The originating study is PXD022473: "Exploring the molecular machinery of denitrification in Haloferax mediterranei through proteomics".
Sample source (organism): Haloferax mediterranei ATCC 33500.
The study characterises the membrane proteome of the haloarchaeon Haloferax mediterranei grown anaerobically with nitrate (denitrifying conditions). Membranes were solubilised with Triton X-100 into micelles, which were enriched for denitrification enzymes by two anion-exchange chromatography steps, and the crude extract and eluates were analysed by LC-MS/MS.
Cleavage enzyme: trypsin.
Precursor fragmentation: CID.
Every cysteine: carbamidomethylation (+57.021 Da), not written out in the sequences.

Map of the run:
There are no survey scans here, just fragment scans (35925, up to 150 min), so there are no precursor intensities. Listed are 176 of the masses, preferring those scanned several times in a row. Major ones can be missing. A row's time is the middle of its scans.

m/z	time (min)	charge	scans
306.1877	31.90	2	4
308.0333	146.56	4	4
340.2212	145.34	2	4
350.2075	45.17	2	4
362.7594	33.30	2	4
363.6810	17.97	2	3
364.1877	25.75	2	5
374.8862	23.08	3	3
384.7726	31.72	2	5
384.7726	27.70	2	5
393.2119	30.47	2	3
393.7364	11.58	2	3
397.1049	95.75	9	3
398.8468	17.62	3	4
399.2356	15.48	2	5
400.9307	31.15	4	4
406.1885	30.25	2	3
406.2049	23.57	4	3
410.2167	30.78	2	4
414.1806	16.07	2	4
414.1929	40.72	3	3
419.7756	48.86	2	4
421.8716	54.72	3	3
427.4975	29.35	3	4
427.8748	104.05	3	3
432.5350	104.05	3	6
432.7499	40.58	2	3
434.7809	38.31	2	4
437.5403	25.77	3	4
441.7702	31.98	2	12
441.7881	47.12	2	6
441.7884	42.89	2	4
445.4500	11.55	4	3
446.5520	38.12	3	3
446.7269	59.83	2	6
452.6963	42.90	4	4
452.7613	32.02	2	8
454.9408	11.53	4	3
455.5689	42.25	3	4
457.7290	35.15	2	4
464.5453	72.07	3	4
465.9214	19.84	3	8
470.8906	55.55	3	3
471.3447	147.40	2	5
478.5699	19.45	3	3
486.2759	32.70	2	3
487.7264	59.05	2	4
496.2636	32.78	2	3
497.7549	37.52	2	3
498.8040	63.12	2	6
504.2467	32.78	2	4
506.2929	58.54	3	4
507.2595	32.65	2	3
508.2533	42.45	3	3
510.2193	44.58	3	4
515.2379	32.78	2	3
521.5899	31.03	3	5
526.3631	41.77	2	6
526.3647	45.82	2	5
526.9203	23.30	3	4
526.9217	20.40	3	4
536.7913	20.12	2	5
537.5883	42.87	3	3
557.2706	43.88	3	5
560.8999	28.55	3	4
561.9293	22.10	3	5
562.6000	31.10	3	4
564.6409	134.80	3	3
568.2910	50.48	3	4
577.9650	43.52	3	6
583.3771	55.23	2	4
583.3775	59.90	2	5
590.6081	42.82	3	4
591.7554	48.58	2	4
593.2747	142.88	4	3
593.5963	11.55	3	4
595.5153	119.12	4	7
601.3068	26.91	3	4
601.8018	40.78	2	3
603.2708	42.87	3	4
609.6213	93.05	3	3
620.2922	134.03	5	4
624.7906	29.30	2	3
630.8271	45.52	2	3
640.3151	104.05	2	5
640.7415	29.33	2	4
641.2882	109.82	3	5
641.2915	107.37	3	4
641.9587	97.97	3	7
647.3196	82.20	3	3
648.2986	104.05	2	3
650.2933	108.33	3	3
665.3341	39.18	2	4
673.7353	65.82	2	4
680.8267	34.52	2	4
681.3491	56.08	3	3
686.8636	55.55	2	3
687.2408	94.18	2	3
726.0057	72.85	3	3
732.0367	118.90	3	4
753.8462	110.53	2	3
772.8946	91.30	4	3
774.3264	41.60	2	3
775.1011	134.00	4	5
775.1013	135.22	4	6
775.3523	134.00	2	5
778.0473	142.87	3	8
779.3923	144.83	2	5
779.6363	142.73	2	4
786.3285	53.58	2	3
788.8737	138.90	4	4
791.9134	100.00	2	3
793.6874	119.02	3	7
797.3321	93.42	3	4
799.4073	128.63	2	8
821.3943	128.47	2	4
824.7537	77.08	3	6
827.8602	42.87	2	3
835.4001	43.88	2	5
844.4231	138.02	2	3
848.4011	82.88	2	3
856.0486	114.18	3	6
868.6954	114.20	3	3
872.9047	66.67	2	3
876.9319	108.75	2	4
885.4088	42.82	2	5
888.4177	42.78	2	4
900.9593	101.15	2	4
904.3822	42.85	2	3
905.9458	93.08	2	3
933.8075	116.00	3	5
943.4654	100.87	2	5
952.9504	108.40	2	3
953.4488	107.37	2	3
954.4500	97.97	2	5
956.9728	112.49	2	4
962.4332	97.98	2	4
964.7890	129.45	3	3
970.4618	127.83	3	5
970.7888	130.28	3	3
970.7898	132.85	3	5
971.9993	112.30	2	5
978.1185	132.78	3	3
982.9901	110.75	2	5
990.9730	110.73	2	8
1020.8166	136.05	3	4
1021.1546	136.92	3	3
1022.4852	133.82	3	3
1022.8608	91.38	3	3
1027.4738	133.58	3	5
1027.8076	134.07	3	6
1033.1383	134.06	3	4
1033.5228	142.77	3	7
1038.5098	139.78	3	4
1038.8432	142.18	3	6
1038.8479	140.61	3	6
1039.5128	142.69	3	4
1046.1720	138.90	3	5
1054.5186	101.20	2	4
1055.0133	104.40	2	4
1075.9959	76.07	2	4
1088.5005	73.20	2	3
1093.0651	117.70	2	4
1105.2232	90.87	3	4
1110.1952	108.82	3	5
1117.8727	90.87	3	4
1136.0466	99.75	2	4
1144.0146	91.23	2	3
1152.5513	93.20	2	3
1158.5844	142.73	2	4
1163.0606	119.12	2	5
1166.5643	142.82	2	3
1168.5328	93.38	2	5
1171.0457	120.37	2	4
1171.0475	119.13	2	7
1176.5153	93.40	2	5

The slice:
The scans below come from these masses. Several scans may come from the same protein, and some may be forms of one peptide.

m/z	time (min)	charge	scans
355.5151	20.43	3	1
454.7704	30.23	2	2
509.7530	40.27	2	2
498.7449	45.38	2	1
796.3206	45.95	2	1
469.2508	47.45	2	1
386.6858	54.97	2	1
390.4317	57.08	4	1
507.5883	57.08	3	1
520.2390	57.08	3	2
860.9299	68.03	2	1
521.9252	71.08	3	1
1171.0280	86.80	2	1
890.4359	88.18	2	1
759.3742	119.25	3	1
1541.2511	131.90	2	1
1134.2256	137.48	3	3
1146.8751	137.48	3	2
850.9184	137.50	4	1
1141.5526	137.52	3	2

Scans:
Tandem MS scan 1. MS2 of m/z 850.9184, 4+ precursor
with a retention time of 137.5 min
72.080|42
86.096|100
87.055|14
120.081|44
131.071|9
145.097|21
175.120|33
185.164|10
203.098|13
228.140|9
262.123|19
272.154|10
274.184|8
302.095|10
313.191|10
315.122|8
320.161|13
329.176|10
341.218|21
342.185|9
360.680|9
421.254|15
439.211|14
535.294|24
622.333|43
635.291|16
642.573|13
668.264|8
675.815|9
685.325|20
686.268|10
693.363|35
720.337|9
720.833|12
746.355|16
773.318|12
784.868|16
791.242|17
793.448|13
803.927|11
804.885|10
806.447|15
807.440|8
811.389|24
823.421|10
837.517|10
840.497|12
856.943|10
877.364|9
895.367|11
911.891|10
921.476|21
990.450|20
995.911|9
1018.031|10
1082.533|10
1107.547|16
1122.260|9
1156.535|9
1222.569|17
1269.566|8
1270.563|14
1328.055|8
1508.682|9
Annotated peaks:
* 86.096 = Imm-L/I
* 120.081 = Imm-F
* 622.333 = y5
* 72.080 = Imm-V
* 693.363 = y6
* 175.120 = y1
* 811.389 = y15++
* 535.294 = y4
* 341.218 = internal GALV
* 145.097 = a2
* 921.476 = y8
* 990.450 = b11-H2O
* 1222.569 = y11
* 1107.547 = y10
* 421.254 = y3
* 806.447 = y7
* 87.055 = Imm-N
* 320.161 = b3
* 895.367 = b10
* 302.095 = internal ADD
* 1508.682 = y14
* 877.364 = b10-H2O
* 1269.566 = b13
* 274.184 = y2
Best candidate: TAFTSGDAGSIFNVAGALVLNTADDADLASNFVR
How sure: 90%
Protein: ABC-type iron(III) transport system,substrate-binding protein (sfuA, I3R5I9)

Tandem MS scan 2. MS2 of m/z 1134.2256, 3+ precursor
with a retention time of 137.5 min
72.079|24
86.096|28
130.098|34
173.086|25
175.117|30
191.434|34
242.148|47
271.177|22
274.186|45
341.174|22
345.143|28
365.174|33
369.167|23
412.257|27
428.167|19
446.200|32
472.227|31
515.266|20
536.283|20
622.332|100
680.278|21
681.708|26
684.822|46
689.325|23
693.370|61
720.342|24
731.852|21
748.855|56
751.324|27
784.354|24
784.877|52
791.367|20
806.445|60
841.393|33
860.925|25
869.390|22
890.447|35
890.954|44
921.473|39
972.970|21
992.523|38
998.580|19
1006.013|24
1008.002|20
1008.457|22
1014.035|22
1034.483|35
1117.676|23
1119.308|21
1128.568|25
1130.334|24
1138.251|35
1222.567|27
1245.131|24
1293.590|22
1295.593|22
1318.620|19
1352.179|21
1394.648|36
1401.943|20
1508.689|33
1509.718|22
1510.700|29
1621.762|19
Same neutral mass as scan 1, in a different charge state and at about the same time. Recurring here: that scan's y1, y2, y5, y6, y7, y8, y11 and y14.
Annotated peaks:
* 622.332 = y5
* 693.370 = y6
* 806.445 = y7
* 242.148 = internal GAL
* 274.186 = y2
* 921.473 = y8
* 992.523 = y9
* 1394.648 = y13
* 1508.689 = y14
* 175.117 = y1
* 86.096 = Imm-L/I
* 751.324 = b8
* 1222.567 = y11
* 860.925 = y16++
* 72.079 = Imm-V
* 1245.131 = y24-NH3++
* 689.325 = y13-NH3++
* 1008.457 = b11
* 1293.590 = y12
* 1352.179 = y27-H2O++
* 680.278 = b7
* 972.970 = y19-NH3++
* 1008.002 = y20-H2O++
* 1621.762 = y15
Best candidate: TAFTSGDAGSIFNVAGALVLNTADDADLASNFVR
How sure: 90%
Protein: ABC-type iron(III) transport system,substrate-binding protein (sfuA, I3R5I9)

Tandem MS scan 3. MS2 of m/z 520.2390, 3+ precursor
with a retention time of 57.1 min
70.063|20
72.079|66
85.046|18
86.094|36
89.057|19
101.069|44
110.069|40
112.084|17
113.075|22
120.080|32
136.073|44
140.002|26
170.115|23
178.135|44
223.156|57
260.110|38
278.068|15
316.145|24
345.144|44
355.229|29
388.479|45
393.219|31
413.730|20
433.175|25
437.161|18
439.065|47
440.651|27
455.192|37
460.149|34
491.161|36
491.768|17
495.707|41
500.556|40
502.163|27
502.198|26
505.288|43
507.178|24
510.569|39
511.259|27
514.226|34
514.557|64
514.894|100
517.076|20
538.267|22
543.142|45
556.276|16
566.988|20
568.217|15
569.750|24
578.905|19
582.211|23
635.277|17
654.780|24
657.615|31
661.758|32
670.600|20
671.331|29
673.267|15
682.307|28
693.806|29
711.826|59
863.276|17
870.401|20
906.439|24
Annotated peaks: -
Best candidate: unassigned

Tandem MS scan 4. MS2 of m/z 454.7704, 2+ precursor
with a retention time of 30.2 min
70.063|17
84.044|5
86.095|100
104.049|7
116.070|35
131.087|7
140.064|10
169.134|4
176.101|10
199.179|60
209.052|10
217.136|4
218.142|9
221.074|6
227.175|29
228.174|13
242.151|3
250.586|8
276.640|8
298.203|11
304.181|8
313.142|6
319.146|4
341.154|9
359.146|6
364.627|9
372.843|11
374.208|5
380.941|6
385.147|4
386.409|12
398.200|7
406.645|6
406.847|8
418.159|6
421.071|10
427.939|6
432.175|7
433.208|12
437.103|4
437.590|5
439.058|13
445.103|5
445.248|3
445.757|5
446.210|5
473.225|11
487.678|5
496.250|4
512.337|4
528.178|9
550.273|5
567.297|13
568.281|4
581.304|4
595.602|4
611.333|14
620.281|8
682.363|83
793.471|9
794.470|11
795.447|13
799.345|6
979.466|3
Annotated peaks:
* 86.095 = Imm-L/I
* 682.363 = y7
* 199.179 = a2
* 116.070 = y1
* 227.175 = b2
* 70.063 = Imm-P
* 611.333 = y6
* 795.447 = y8
* 793.471 = b8
* 398.200 = y4
* 445.757 = precursor-H2O++
* 242.151 = internal LAG
Best candidate: ILAGRPNAP
How sure: 95%
Protein: ABC-type iron(III) transport system,substrate-binding protein (sfuA, I3R5I9)

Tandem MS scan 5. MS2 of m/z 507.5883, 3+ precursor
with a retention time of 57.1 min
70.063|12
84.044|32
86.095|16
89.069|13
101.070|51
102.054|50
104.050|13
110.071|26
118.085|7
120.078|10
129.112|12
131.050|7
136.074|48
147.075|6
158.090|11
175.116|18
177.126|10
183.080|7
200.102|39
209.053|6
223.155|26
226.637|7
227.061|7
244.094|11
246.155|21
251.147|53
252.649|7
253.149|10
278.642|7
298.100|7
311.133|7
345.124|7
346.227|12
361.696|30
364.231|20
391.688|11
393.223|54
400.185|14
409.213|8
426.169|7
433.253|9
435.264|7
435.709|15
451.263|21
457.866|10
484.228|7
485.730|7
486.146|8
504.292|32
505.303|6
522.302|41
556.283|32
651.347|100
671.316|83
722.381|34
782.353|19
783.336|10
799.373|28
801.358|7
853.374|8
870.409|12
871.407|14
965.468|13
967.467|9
Annotated peaks:
* 651.347 = b6
* 671.316 = y5
* 393.223 = y3
* 251.147 = b2
* 101.070 = Imm-Q
* 102.054 = Imm-E
* 136.074 = Imm-Y
* 522.302 = b5
* 200.102 = internal AQ
* 722.381 = b7
* 556.283 = y4
* 84.044 = Imm-E-H2O
* 504.292 = b5-H2O
* 361.696 = b7++
* 799.373 = y6
* 110.071 = Imm-H
* 223.155 = a2
* 451.263 = b4
* 246.155 = y2
* 364.231 = b3
* 782.353 = y6-NH3
* 175.116 = y1
* 86.095 = Imm-L/I
* 435.709 = y7++
* 400.185 = y6++
* 965.468 = b9
* 129.112 = Imm-R
* 870.409 = y7
* 346.227 = b3-H2O
* 158.090 = y1-NH3
* 244.094 = internal QD
* 120.078 = Imm-F
* 433.253 = b4-H2O
* 853.374 = y7-NH3
* 252.649 = b5-H2O++
* 278.642 = y4++
Best candidate: HLLSAEAQDYFAR
How sure: 99%
Protein: ABC-type iron(III) transport system,substrate-binding protein (sfuA, I3R5I9)

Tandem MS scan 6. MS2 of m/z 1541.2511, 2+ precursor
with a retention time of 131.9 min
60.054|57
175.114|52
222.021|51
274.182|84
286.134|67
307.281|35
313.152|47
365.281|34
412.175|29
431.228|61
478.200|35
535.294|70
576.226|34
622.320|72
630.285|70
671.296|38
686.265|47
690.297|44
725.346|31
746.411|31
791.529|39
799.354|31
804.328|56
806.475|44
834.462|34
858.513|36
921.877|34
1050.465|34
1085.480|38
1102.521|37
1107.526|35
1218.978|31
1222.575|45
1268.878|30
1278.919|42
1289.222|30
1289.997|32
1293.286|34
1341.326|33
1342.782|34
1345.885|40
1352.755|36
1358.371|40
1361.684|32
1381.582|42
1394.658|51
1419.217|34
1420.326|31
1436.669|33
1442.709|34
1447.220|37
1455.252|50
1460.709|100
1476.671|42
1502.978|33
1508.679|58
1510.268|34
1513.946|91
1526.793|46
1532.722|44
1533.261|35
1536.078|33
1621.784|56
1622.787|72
Relative to scan 1, the neutral mass is about 319.16 Da lighter. Shared peaks include scan 1's y2, y4, y5, y10, y11 and y14.
Annotated peaks:
* 1460.709 = b16
* 274.182 = y2
* 1622.787 = y15 13C
* 622.320 = y5
* 535.294 = y4
* 1508.679 = y14
* 1621.784 = y15
* 1394.658 = y13
* 1222.575 = y11
* 1532.722 = precursor-NH3++
* 671.296 = b8-H2O
* 1102.521 = b12-H2O
* 1447.220 = y29++
* 1107.526 = y10
* 576.226 = b7
* 1442.709 = b16-H2O
* 1361.684 = b15
Best candidate: TSGDAGSIFNVAGALVLNTADDADLASNFVR
How sure: 90%
Protein: ABC-type iron(III) transport system,substrate-binding protein (sfuA, I3R5I9)

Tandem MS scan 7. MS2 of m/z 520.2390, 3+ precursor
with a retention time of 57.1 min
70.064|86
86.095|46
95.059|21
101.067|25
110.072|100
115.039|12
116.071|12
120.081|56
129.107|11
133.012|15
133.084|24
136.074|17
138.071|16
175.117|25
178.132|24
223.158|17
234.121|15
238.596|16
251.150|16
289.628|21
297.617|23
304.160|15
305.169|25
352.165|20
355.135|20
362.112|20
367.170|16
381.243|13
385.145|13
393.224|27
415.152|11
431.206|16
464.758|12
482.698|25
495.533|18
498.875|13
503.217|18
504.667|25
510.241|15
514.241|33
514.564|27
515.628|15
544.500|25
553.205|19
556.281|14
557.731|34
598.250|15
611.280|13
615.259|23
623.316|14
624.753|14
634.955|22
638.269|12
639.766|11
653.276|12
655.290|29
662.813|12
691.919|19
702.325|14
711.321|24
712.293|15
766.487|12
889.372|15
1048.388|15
Annotated peaks:
* 110.072 = Imm-H
* 120.081 = Imm-F
* 86.095 = Imm-L/I
* 514.241 = precursor-H2O+++
* 514.564 = precursor-NH3+++
* 393.224 = y3
* 175.117 = y1
* 711.321 = y12++
* 355.135 = y5++
* 223.158 = a2
* 136.074 = Imm-Y
* 251.150 = b2
* 598.250 = y10++
* 556.281 = y4
* 702.325 = y12-H2O++
Best candidate: HLLSAEAQDYFAR with a potassium ion in place of a proton (+37.956 Da) (unlocalised)
How sure: 30%
Protein: ABC-type iron(III) transport system,substrate-binding protein (sfuA, I3R5I9), if the peptide is right

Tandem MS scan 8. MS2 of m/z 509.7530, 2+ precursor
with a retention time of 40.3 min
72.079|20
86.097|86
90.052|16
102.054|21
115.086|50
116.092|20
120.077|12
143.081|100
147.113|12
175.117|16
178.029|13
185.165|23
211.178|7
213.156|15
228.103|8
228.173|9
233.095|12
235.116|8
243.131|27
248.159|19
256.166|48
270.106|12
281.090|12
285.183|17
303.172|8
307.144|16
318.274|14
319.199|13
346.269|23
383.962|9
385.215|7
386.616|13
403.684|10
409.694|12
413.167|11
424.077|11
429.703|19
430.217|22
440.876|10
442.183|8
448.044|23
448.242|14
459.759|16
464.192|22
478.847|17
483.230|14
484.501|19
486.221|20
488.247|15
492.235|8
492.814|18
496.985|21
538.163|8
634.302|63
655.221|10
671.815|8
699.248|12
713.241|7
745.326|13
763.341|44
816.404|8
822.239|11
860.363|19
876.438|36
Annotated peaks:
* 143.081 = b1
* 86.097 = Imm-L/I
* 634.302 = y6
* 115.086 = a1
* 256.166 = b2
* 763.341 = y7
* 876.438 = y8
* 102.054 = Imm-E
* 72.079 = Imm-V
* 248.159 = y2
* 448.242 = y4
* 745.326 = y7-H2O
* 319.199 = y3
* 147.113 = y1
* 228.173 = a2
* 385.215 = b3
Best candidate: [Carbamyl]-VLEGEEATK
How sure: 85%
Protein: ABC-type iron(III) transport system,substrate-binding protein (sfuA, I3R5I9)

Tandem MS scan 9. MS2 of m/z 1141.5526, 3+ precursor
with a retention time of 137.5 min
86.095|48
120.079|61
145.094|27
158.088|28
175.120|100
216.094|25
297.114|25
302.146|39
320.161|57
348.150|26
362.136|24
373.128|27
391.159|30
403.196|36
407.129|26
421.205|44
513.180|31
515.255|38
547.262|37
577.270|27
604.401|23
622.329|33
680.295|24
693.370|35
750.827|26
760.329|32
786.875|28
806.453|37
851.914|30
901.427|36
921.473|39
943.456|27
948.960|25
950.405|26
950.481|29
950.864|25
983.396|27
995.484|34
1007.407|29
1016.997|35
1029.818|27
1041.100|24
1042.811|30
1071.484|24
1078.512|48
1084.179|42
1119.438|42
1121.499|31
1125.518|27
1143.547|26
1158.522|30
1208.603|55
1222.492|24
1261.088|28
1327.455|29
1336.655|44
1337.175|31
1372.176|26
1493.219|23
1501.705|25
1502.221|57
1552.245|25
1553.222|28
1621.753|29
Annotated peaks: -
Best candidate: unassigned

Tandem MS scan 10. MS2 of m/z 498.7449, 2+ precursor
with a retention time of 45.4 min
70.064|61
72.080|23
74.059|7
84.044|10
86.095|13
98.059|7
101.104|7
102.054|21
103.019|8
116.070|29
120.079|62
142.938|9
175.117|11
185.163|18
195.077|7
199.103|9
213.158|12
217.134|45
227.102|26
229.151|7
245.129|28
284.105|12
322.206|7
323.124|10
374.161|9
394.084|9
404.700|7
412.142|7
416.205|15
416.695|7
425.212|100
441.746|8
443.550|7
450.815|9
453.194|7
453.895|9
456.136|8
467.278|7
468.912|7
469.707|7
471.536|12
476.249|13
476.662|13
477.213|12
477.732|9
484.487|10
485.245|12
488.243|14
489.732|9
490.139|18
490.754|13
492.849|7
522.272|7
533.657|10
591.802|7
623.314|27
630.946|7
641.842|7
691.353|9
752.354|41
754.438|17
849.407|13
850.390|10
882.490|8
Annotated peaks:
* 425.212 = y7++
* 120.079 = Imm-F
* 70.064 = Imm-P
* 217.134 = a2
* 752.354 = y6
* 245.129 = b2
* 623.314 = y5
* 227.102 = internal PE
* 102.054 = Imm-E
* 416.205 = y7-H2O++
* 849.407 = y7
* 175.117 = y1
* 84.044 = Imm-E-H2O
* 489.732 = precursor-H2O++
* 416.695 = y7-NH3++
* 74.059 = Imm-T
* 522.272 = y4
Best candidate: FPETEAFR
How sure: 98%
Protein: ABC-type iron(III) transport system,substrate-binding protein (sfuA, I3R5I9)

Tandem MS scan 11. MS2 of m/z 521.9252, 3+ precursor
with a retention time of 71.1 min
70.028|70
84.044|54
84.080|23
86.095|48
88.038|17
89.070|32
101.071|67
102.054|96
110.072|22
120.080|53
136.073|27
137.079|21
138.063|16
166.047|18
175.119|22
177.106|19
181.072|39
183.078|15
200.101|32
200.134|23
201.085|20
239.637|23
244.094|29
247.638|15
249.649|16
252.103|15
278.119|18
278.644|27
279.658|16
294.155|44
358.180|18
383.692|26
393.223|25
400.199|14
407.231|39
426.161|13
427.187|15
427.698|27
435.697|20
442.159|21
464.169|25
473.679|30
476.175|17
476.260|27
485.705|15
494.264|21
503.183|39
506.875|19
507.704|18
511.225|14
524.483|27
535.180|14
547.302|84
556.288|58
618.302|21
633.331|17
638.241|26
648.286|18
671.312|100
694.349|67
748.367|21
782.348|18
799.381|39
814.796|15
Against scan 5, the neutral mass is about 43.01 Da heavier. The peaks in common include scan 5's y1, y3, y4, y4++, y5 and y6. Moved by the same mass: that scan's b2 to 294.155, b4 to 494.264, b6 to 694.349.
Annotated peaks:
* 671.312 = y5
* 102.054 = Imm-E
* 547.302 = b5-H2O
* 101.071 = Imm-Q
* 694.349 = b6
* 556.288 = y4
* 84.044 = Imm-E-H2O
* 120.080 = Imm-F
* 86.095 = Imm-L/I
* 294.155 = b2
* 799.381 = y6
* 181.072 = b1
* 278.644 = y4++
* 136.073 = Imm-Y
* 476.260 = b4-H2O
* 393.223 = y3
* 110.072 = Imm-H
* 175.119 = y1
* 494.264 = b4
* 782.348 = y6-NH3
* 88.038 = Imm-D
* 247.638 = b4++
* 426.161 = internal DYF
Best candidate: [Carbamyl]-HLLSAEAQDYFAR
How sure: 90%
Protein: ABC-type iron(III) transport system,substrate-binding protein (sfuA, I3R5I9)

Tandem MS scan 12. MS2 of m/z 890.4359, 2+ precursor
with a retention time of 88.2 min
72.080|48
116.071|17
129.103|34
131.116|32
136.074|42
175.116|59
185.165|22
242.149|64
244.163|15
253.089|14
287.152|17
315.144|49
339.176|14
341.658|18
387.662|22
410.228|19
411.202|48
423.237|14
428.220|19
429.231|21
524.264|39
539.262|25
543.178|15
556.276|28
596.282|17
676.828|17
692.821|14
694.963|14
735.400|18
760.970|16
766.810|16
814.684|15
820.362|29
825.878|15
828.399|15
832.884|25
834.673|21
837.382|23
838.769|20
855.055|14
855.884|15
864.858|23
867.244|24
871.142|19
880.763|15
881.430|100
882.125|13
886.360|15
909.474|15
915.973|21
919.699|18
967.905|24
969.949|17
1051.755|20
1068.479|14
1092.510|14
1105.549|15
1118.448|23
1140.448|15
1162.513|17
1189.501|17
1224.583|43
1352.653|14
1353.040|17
Annotated peaks:
* 881.430 = precursor-H2O++
* 315.144 = b2
* 72.080 = Imm-V
* 411.202 = b3-NH3
* 1224.583 = y11
* 524.264 = y4
* 129.103 = y1-H2O
* 539.262 = b4-NH3
* 287.152 = a2
* 676.828 = y12++
* 596.282 = b5-NH3
* 1352.653 = y12
Best candidate: QWLQGMQDLGVTEFK
How sure: 45%
Protein: ABC-type iron(III) transport system,substrate-binding protein (sfuA, I3R5I9), if the peptide is right

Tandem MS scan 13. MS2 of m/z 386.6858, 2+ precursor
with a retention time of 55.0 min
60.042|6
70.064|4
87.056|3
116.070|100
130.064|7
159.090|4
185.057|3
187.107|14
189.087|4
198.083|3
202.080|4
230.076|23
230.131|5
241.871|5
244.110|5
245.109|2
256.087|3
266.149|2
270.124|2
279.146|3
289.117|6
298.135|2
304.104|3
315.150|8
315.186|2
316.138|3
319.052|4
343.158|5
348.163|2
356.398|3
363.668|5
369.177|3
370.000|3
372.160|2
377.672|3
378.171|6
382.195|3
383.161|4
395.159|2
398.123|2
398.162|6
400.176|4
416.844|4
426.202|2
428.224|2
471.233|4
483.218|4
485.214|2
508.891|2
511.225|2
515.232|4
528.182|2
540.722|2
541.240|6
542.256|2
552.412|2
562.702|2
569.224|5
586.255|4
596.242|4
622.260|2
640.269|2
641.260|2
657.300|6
Annotated peaks:
* 116.070 = y1
* 230.076 = b2
* 187.107 = y2
* 657.300 = b6
* 378.171 = precursor-NH3++
* 569.224 = b5-NH3
* 343.158 = b3
* 586.255 = b5
* 471.233 = internal NIGW
* 202.080 = a2
* 383.161 = b4-NH3
* 70.064 = Imm-P
* 400.176 = b4
* 159.090 = Imm-W
* 87.056 = Imm-N
* 377.672 = precursor-H2O++
* 428.224 = internal IGWA
* 640.269 = b6-NH3
Best candidate: DNIGWAP
How sure: 90%
Protein: ABC-type iron(III) transport system,substrate-binding protein (sfuA, I3R5I9)

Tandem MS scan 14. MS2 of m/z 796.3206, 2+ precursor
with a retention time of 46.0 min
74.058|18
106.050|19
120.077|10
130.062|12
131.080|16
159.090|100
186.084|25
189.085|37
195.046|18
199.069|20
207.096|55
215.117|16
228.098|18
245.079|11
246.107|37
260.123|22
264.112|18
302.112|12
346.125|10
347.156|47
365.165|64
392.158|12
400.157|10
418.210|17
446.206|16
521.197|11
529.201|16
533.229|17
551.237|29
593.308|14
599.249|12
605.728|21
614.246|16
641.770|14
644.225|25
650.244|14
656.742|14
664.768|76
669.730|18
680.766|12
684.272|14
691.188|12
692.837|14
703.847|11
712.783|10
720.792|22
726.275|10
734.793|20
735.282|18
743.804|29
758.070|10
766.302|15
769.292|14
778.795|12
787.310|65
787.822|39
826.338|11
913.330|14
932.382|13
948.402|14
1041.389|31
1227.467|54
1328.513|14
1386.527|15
Annotated peaks:
* 159.090 = Imm-W
* 664.768 = b11++
* 787.310 = precursor-H2O++
* 365.165 = y4
* 207.096 = y2
* 1227.467 = b10
* 347.156 = y4-H2O
* 189.085 = y2-H2O
* 246.107 = y3-H2O
* 1041.389 = b9
* 551.237 = y5
* 743.804 = b13++
* 644.225 = b5
* 260.123 = internal TGT
* 605.728 = b10-NH3++
* 734.793 = b13-H2O++
* 106.050 = y1
* 735.282 = b13-NH3++
* 533.229 = y5-H2O
* 529.201 = b4
* 446.206 = internal WTGT
* 614.246 = b10++
* 913.330 = b8
* 1328.513 = b11
* 948.402 = y9
* 684.272 = b12-H2O++
* 521.197 = b9++
* 245.079 = b2
* 400.157 = internal FHD
Best candidate: DEFHDPDGQWTGTS
How sure: 99%
Protein: ABC-type iron(III) transport system,substrate-binding protein (sfuA, I3R5I9)

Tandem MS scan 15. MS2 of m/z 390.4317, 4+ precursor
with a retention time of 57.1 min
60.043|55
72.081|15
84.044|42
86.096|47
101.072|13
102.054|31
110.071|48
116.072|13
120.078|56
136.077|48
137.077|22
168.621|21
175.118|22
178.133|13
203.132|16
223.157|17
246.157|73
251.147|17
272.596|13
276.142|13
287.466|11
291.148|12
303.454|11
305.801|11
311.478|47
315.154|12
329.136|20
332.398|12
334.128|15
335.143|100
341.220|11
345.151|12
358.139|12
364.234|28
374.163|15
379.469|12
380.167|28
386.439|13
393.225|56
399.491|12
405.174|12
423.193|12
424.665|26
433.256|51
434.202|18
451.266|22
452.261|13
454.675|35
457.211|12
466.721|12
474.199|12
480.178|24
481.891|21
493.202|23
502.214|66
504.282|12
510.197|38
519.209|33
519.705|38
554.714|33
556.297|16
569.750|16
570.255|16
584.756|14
Relative to scan 5, the neutral mass is about 37.95 Da heavier. The peaks in common include that scan's b2, b3, b4, y1, y2, y3 and y4.
Annotated peaks:
* 246.157 = y2
* 502.214 = b9++
* 120.078 = Imm-F
* 393.225 = y3
* 60.043 = Imm-S
* 433.256 = b4-H2O
* 110.071 = Imm-H
* 136.077 = Imm-Y
* 86.096 = Imm-L/I
* 84.044 = Imm-Q-NH3
* 510.197 = y8-H2O++
* 554.714 = y9++
* 519.209 = y8++
* 364.234 = b3
* 493.202 = b9-H2O++
* 175.118 = y1
* 451.266 = b4
* 223.157 = a2
* 251.147 = b2
* 556.297 = y4
* 101.072 = Imm-Q
* 345.151 = b6++
Best candidate: HLLSAEAQDYFAR plus a calcium ion in place of two protons (+37.947 Da), site not determined
How sure: 90%
Protein: ABC-type iron(III) transport system,substrate-binding protein (sfuA, I3R5I9)

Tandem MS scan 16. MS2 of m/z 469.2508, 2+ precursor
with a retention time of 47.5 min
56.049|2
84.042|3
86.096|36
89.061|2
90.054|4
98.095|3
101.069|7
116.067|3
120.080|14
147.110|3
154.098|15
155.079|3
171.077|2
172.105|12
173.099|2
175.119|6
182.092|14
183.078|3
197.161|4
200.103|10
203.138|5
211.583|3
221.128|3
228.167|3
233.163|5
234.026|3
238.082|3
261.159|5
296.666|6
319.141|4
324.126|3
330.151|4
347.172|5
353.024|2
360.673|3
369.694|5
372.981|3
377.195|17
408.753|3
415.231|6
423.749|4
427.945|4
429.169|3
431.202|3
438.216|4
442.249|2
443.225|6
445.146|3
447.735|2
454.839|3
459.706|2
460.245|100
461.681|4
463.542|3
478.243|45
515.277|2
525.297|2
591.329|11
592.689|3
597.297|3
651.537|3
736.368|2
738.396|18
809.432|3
Annotated peaks:
* 460.245 = precursor-H2O++
* 478.243 = y4
* 86.096 = Imm-L/I
* 738.396 = y6
* 377.195 = y3
* 120.080 = Imm-F
* 182.092 = b2-H2O
* 172.105 = a2
* 591.329 = y5
* 200.103 = b2
* 101.069 = a1
* 175.119 = y1
* 443.225 = b4-NH3
* 233.163 = internal FI-CO
* 347.172 = b3
* 261.159 = internal FI
* 809.432 = y7
* 183.078 = b2-NH3
* 442.249 = b4-H2O
Best candidate: QAFITAMR
How sure: 99%
Protein: ABC-type iron(III) transport system,substrate-binding protein (sfuA, I3R5I9)

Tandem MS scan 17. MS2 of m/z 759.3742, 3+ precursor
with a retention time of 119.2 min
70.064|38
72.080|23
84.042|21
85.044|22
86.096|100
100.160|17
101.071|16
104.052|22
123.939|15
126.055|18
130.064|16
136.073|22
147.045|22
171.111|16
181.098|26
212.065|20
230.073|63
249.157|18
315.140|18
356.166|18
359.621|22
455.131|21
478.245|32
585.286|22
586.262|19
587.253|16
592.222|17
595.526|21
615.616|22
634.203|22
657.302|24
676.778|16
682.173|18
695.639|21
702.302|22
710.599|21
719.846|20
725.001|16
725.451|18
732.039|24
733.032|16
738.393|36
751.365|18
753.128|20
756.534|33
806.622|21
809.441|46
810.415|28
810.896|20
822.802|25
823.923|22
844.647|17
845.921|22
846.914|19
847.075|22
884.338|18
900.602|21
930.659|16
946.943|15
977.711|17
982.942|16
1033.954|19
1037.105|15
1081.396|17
Against scan 16, this peptide measures about 1338.61 Da heavier. Shared peaks include that scan's y4, y6 and y7.
Annotated peaks:
* 86.096 = Imm-L/I
* 230.073 = b2
* 809.441 = y7
* 70.064 = Imm-P
* 738.393 = y6
* 478.245 = y4
* 657.302 = b6
* 104.052 = Imm-M
* 845.921 = y15++
* 136.073 = Imm-Y
* 212.065 = b2-H2O
* 586.262 = b5
* 101.071 = Imm-Q
Best candidate: DNIGWAPTYSSFQAFITAMR
How sure: 90%
Protein: ABC-type iron(III) transport system,substrate-binding protein (sfuA, I3R5I9)

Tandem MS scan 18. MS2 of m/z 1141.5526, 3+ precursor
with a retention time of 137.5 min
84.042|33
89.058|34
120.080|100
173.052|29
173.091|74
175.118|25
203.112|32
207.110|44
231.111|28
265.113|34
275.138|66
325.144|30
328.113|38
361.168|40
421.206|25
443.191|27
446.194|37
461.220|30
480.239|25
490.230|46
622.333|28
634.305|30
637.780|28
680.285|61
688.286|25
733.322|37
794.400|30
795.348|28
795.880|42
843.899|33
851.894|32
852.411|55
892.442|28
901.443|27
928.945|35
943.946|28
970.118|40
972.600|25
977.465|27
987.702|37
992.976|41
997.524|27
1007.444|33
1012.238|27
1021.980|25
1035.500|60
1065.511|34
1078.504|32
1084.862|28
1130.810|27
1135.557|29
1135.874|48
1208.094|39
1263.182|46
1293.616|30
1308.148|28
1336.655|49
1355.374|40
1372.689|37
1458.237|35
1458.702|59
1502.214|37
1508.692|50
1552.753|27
Annotated peaks: -
Best candidate: no confident match

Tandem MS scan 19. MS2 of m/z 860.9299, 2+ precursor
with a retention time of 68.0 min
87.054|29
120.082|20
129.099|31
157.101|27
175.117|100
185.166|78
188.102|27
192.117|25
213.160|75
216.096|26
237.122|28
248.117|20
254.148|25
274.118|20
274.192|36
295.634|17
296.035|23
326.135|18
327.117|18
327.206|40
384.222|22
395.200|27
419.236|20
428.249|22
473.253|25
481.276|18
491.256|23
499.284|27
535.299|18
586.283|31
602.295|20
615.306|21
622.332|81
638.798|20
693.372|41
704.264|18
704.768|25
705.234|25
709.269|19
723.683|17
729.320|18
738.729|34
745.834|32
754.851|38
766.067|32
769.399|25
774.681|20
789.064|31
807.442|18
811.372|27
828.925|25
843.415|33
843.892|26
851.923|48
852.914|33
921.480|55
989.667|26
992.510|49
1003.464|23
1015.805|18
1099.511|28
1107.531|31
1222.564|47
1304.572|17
Compared with scan 6, this peptide measures about 1360.64 Da lighter. Recurring here: scan 6's y4, y5, y10 and y11.
Annotated peaks:
* 175.117 = y1
* 622.332 = y5
* 185.166 = a2
* 213.160 = b2
* 921.480 = y8
* 992.510 = y9
* 851.923 = precursor-H2O++
* 1222.564 = y11
* 693.372 = y6
* 327.206 = b3
* 754.851 = y14++
* 274.192 = y2
* 745.834 = y14-H2O++
* 1107.531 = y10
* 87.054 = Imm-N
* 1099.511 = b11
* 499.284 = b5
* 188.102 = internal NT-CO
* 216.096 = internal NT
* 428.249 = b4
* 638.798 = y12-NH3++
* 120.082 = Imm-F
* 481.276 = b5-H2O
* 535.299 = y4
Best candidate: VLNTADDADLASNFVR
How sure: 99%
Protein: ABC-type iron(III) transport system,substrate-binding protein (sfuA, I3R5I9)

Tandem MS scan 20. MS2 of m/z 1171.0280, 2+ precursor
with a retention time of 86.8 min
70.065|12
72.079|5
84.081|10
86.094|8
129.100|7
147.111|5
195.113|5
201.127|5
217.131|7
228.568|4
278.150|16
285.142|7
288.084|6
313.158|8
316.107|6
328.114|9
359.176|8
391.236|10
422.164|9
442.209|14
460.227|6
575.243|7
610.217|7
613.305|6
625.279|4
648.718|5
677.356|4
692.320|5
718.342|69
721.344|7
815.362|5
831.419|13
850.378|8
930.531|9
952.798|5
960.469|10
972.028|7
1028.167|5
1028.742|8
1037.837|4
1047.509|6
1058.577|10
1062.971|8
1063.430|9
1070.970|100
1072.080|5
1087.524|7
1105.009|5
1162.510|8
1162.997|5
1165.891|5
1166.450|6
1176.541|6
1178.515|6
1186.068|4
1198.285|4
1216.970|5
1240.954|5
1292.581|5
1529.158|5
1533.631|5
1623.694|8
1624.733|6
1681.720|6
Annotated peaks:
* 1070.970 = y18++
* 718.342 = y6
* 278.150 = y2
* 831.419 = y7
* 70.065 = Imm-P
* 84.081 = Imm-K-NH3
* 391.236 = y3
* 960.469 = y8
* 328.114 = internal PDD
* 86.094 = Imm-L/I
* 1623.694 = b14
* 1162.510 = precursor-NH3++
* 575.243 = internal PFNTD
* 129.100 = y1-H2O
* 1681.720 = y14
* 1176.541 = y10
* 1047.509 = y9
* 201.127 = b2
* 72.079 = Imm-V
* 147.111 = y1
Best candidate: TVPFNTDQFDESEIPDDIMK
How sure: 99%
Protein: ABC-type iron(III) transport system,substrate-binding protein (sfuA, I3R5I9)

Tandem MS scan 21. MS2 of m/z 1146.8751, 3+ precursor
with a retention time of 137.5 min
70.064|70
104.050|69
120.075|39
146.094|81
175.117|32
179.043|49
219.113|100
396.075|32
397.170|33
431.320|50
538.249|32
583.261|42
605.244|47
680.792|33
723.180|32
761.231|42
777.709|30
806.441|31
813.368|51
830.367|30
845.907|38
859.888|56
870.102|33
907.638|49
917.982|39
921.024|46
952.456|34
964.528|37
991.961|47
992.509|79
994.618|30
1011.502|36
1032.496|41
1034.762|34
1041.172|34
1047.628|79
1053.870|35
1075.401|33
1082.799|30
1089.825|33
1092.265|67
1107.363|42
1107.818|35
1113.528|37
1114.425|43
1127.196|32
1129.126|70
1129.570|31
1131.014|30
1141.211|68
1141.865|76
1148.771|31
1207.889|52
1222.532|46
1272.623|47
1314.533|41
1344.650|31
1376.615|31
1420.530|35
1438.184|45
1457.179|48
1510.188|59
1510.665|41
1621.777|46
Annotated peaks:
* 992.509 = y9
* 1141.211 = precursor-NH3+++
* 1457.179 = y29-H2O++
* 1272.623 = y24++
* 991.961 = y19-NH3++
* 1314.533 = y12-NH3
* 175.117 = y1
* 806.441 = y7
* 1344.650 = y26++
* 830.367 = y15++
Best candidate: TAFTSGDAGSIFNVAGALVLNTADDADLASNFVR with a calcium ion in place of two protons (+37.947 Da) (unlocalised)
How sure: 35%
Protein: ABC-type iron(III) transport system,substrate-binding protein (sfuA, I3R5I9), if the peptide is right

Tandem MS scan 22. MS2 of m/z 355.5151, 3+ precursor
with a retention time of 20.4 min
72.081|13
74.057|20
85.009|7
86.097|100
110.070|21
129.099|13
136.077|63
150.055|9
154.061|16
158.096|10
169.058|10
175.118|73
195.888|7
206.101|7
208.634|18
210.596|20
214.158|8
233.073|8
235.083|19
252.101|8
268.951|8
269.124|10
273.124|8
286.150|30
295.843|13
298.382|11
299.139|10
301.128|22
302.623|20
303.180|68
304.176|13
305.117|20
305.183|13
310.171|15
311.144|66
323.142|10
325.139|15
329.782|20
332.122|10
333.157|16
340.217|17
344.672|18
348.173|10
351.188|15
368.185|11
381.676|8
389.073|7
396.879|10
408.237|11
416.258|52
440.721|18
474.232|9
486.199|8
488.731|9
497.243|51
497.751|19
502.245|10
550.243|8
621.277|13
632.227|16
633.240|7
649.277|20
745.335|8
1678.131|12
Annotated peaks:
* 86.097 = Imm-L/I
* 175.118 = y1
* 303.180 = y2
* 136.077 = Imm-Y
* 416.258 = y3
* 497.243 = y7++
* 286.150 = y2-NH3
* 301.128 = internal HY
* 110.070 = Imm-H
* 649.277 = b5
* 208.634 = y3++
* 325.139 = b5++
* 621.277 = a5
* 169.058 = b2-NH3
* 323.142 = b3
* 488.731 = y7-NH3++
* 745.335 = b6-NH3
* 381.676 = b6++
Best candidate: ANHYYIQR
How sure: 95%
Protein: ABC-type iron(III) transport system,substrate-binding protein (sfuA, I3R5I9)

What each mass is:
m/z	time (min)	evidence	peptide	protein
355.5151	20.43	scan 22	ANHYYIQR	sfuA
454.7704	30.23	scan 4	ILAGRPNAP	sfuA
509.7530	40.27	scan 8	[Carbamyl]-VLEGEEATK	sfuA
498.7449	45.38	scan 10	FPETEAFR	sfuA
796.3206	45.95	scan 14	DEFHDPDGQWTGTS	sfuA
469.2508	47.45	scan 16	QAFITAMR	sfuA
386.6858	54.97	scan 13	DNIGWAP	sfuA
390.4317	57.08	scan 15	HLLSAEAQDYFAR with a calcium ion in place of two protons (+37.947 Da); the site is not settled	sfuA
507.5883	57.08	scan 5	HLLSAEAQDYFAR	sfuA
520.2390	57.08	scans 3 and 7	HLLSAEAQDYFAR and a potassium ion in place of a proton (+37.956 Da), position not fixed by the fragments (only a guess)	sfuA, if the peptide is right
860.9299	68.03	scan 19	VLNTADDADLASNFVR	sfuA
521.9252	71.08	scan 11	[Carbamyl]-HLLSAEAQDYFAR	sfuA
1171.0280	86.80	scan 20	TVPFNTDQFDESEIPDDIMK	sfuA
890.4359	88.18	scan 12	QWLQGMQDLGVTEFK (only a guess)	sfuA, if the peptide is right
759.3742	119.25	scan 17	DNIGWAPTYSSFQAFITAMR	sfuA
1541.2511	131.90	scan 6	TSGDAGSIFNVAGALVLNTADDADLASNFVR	sfuA
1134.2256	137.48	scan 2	TAFTSGDAGSIFNVAGALVLNTADDADLASNFVR	sfuA
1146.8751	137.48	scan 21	TAFTSGDAGSIFNVAGALVLNTADDADLASNFVR with a calcium ion in place of two protons (+37.947 Da) (unlocalised) (only a guess)	sfuA, if the peptide is right
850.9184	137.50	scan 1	TAFTSGDAGSIFNVAGALVLNTADDADLASNFVR	sfuA
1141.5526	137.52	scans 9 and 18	unknown	-

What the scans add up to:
- Scans 1, 2, 4, 5, 6, 8, 10, 11, 13, 14, 15, 16, 17, 19, 20 and 22: 13 peptides of ABC-type iron(III) transport system,substrate-binding protein (sfuA, I3R5I9). These scans cover residues 164-177, 182-238, 272-288 and 291-337 of its 387 residues. Scans 7, 12 and 21 may belong here too.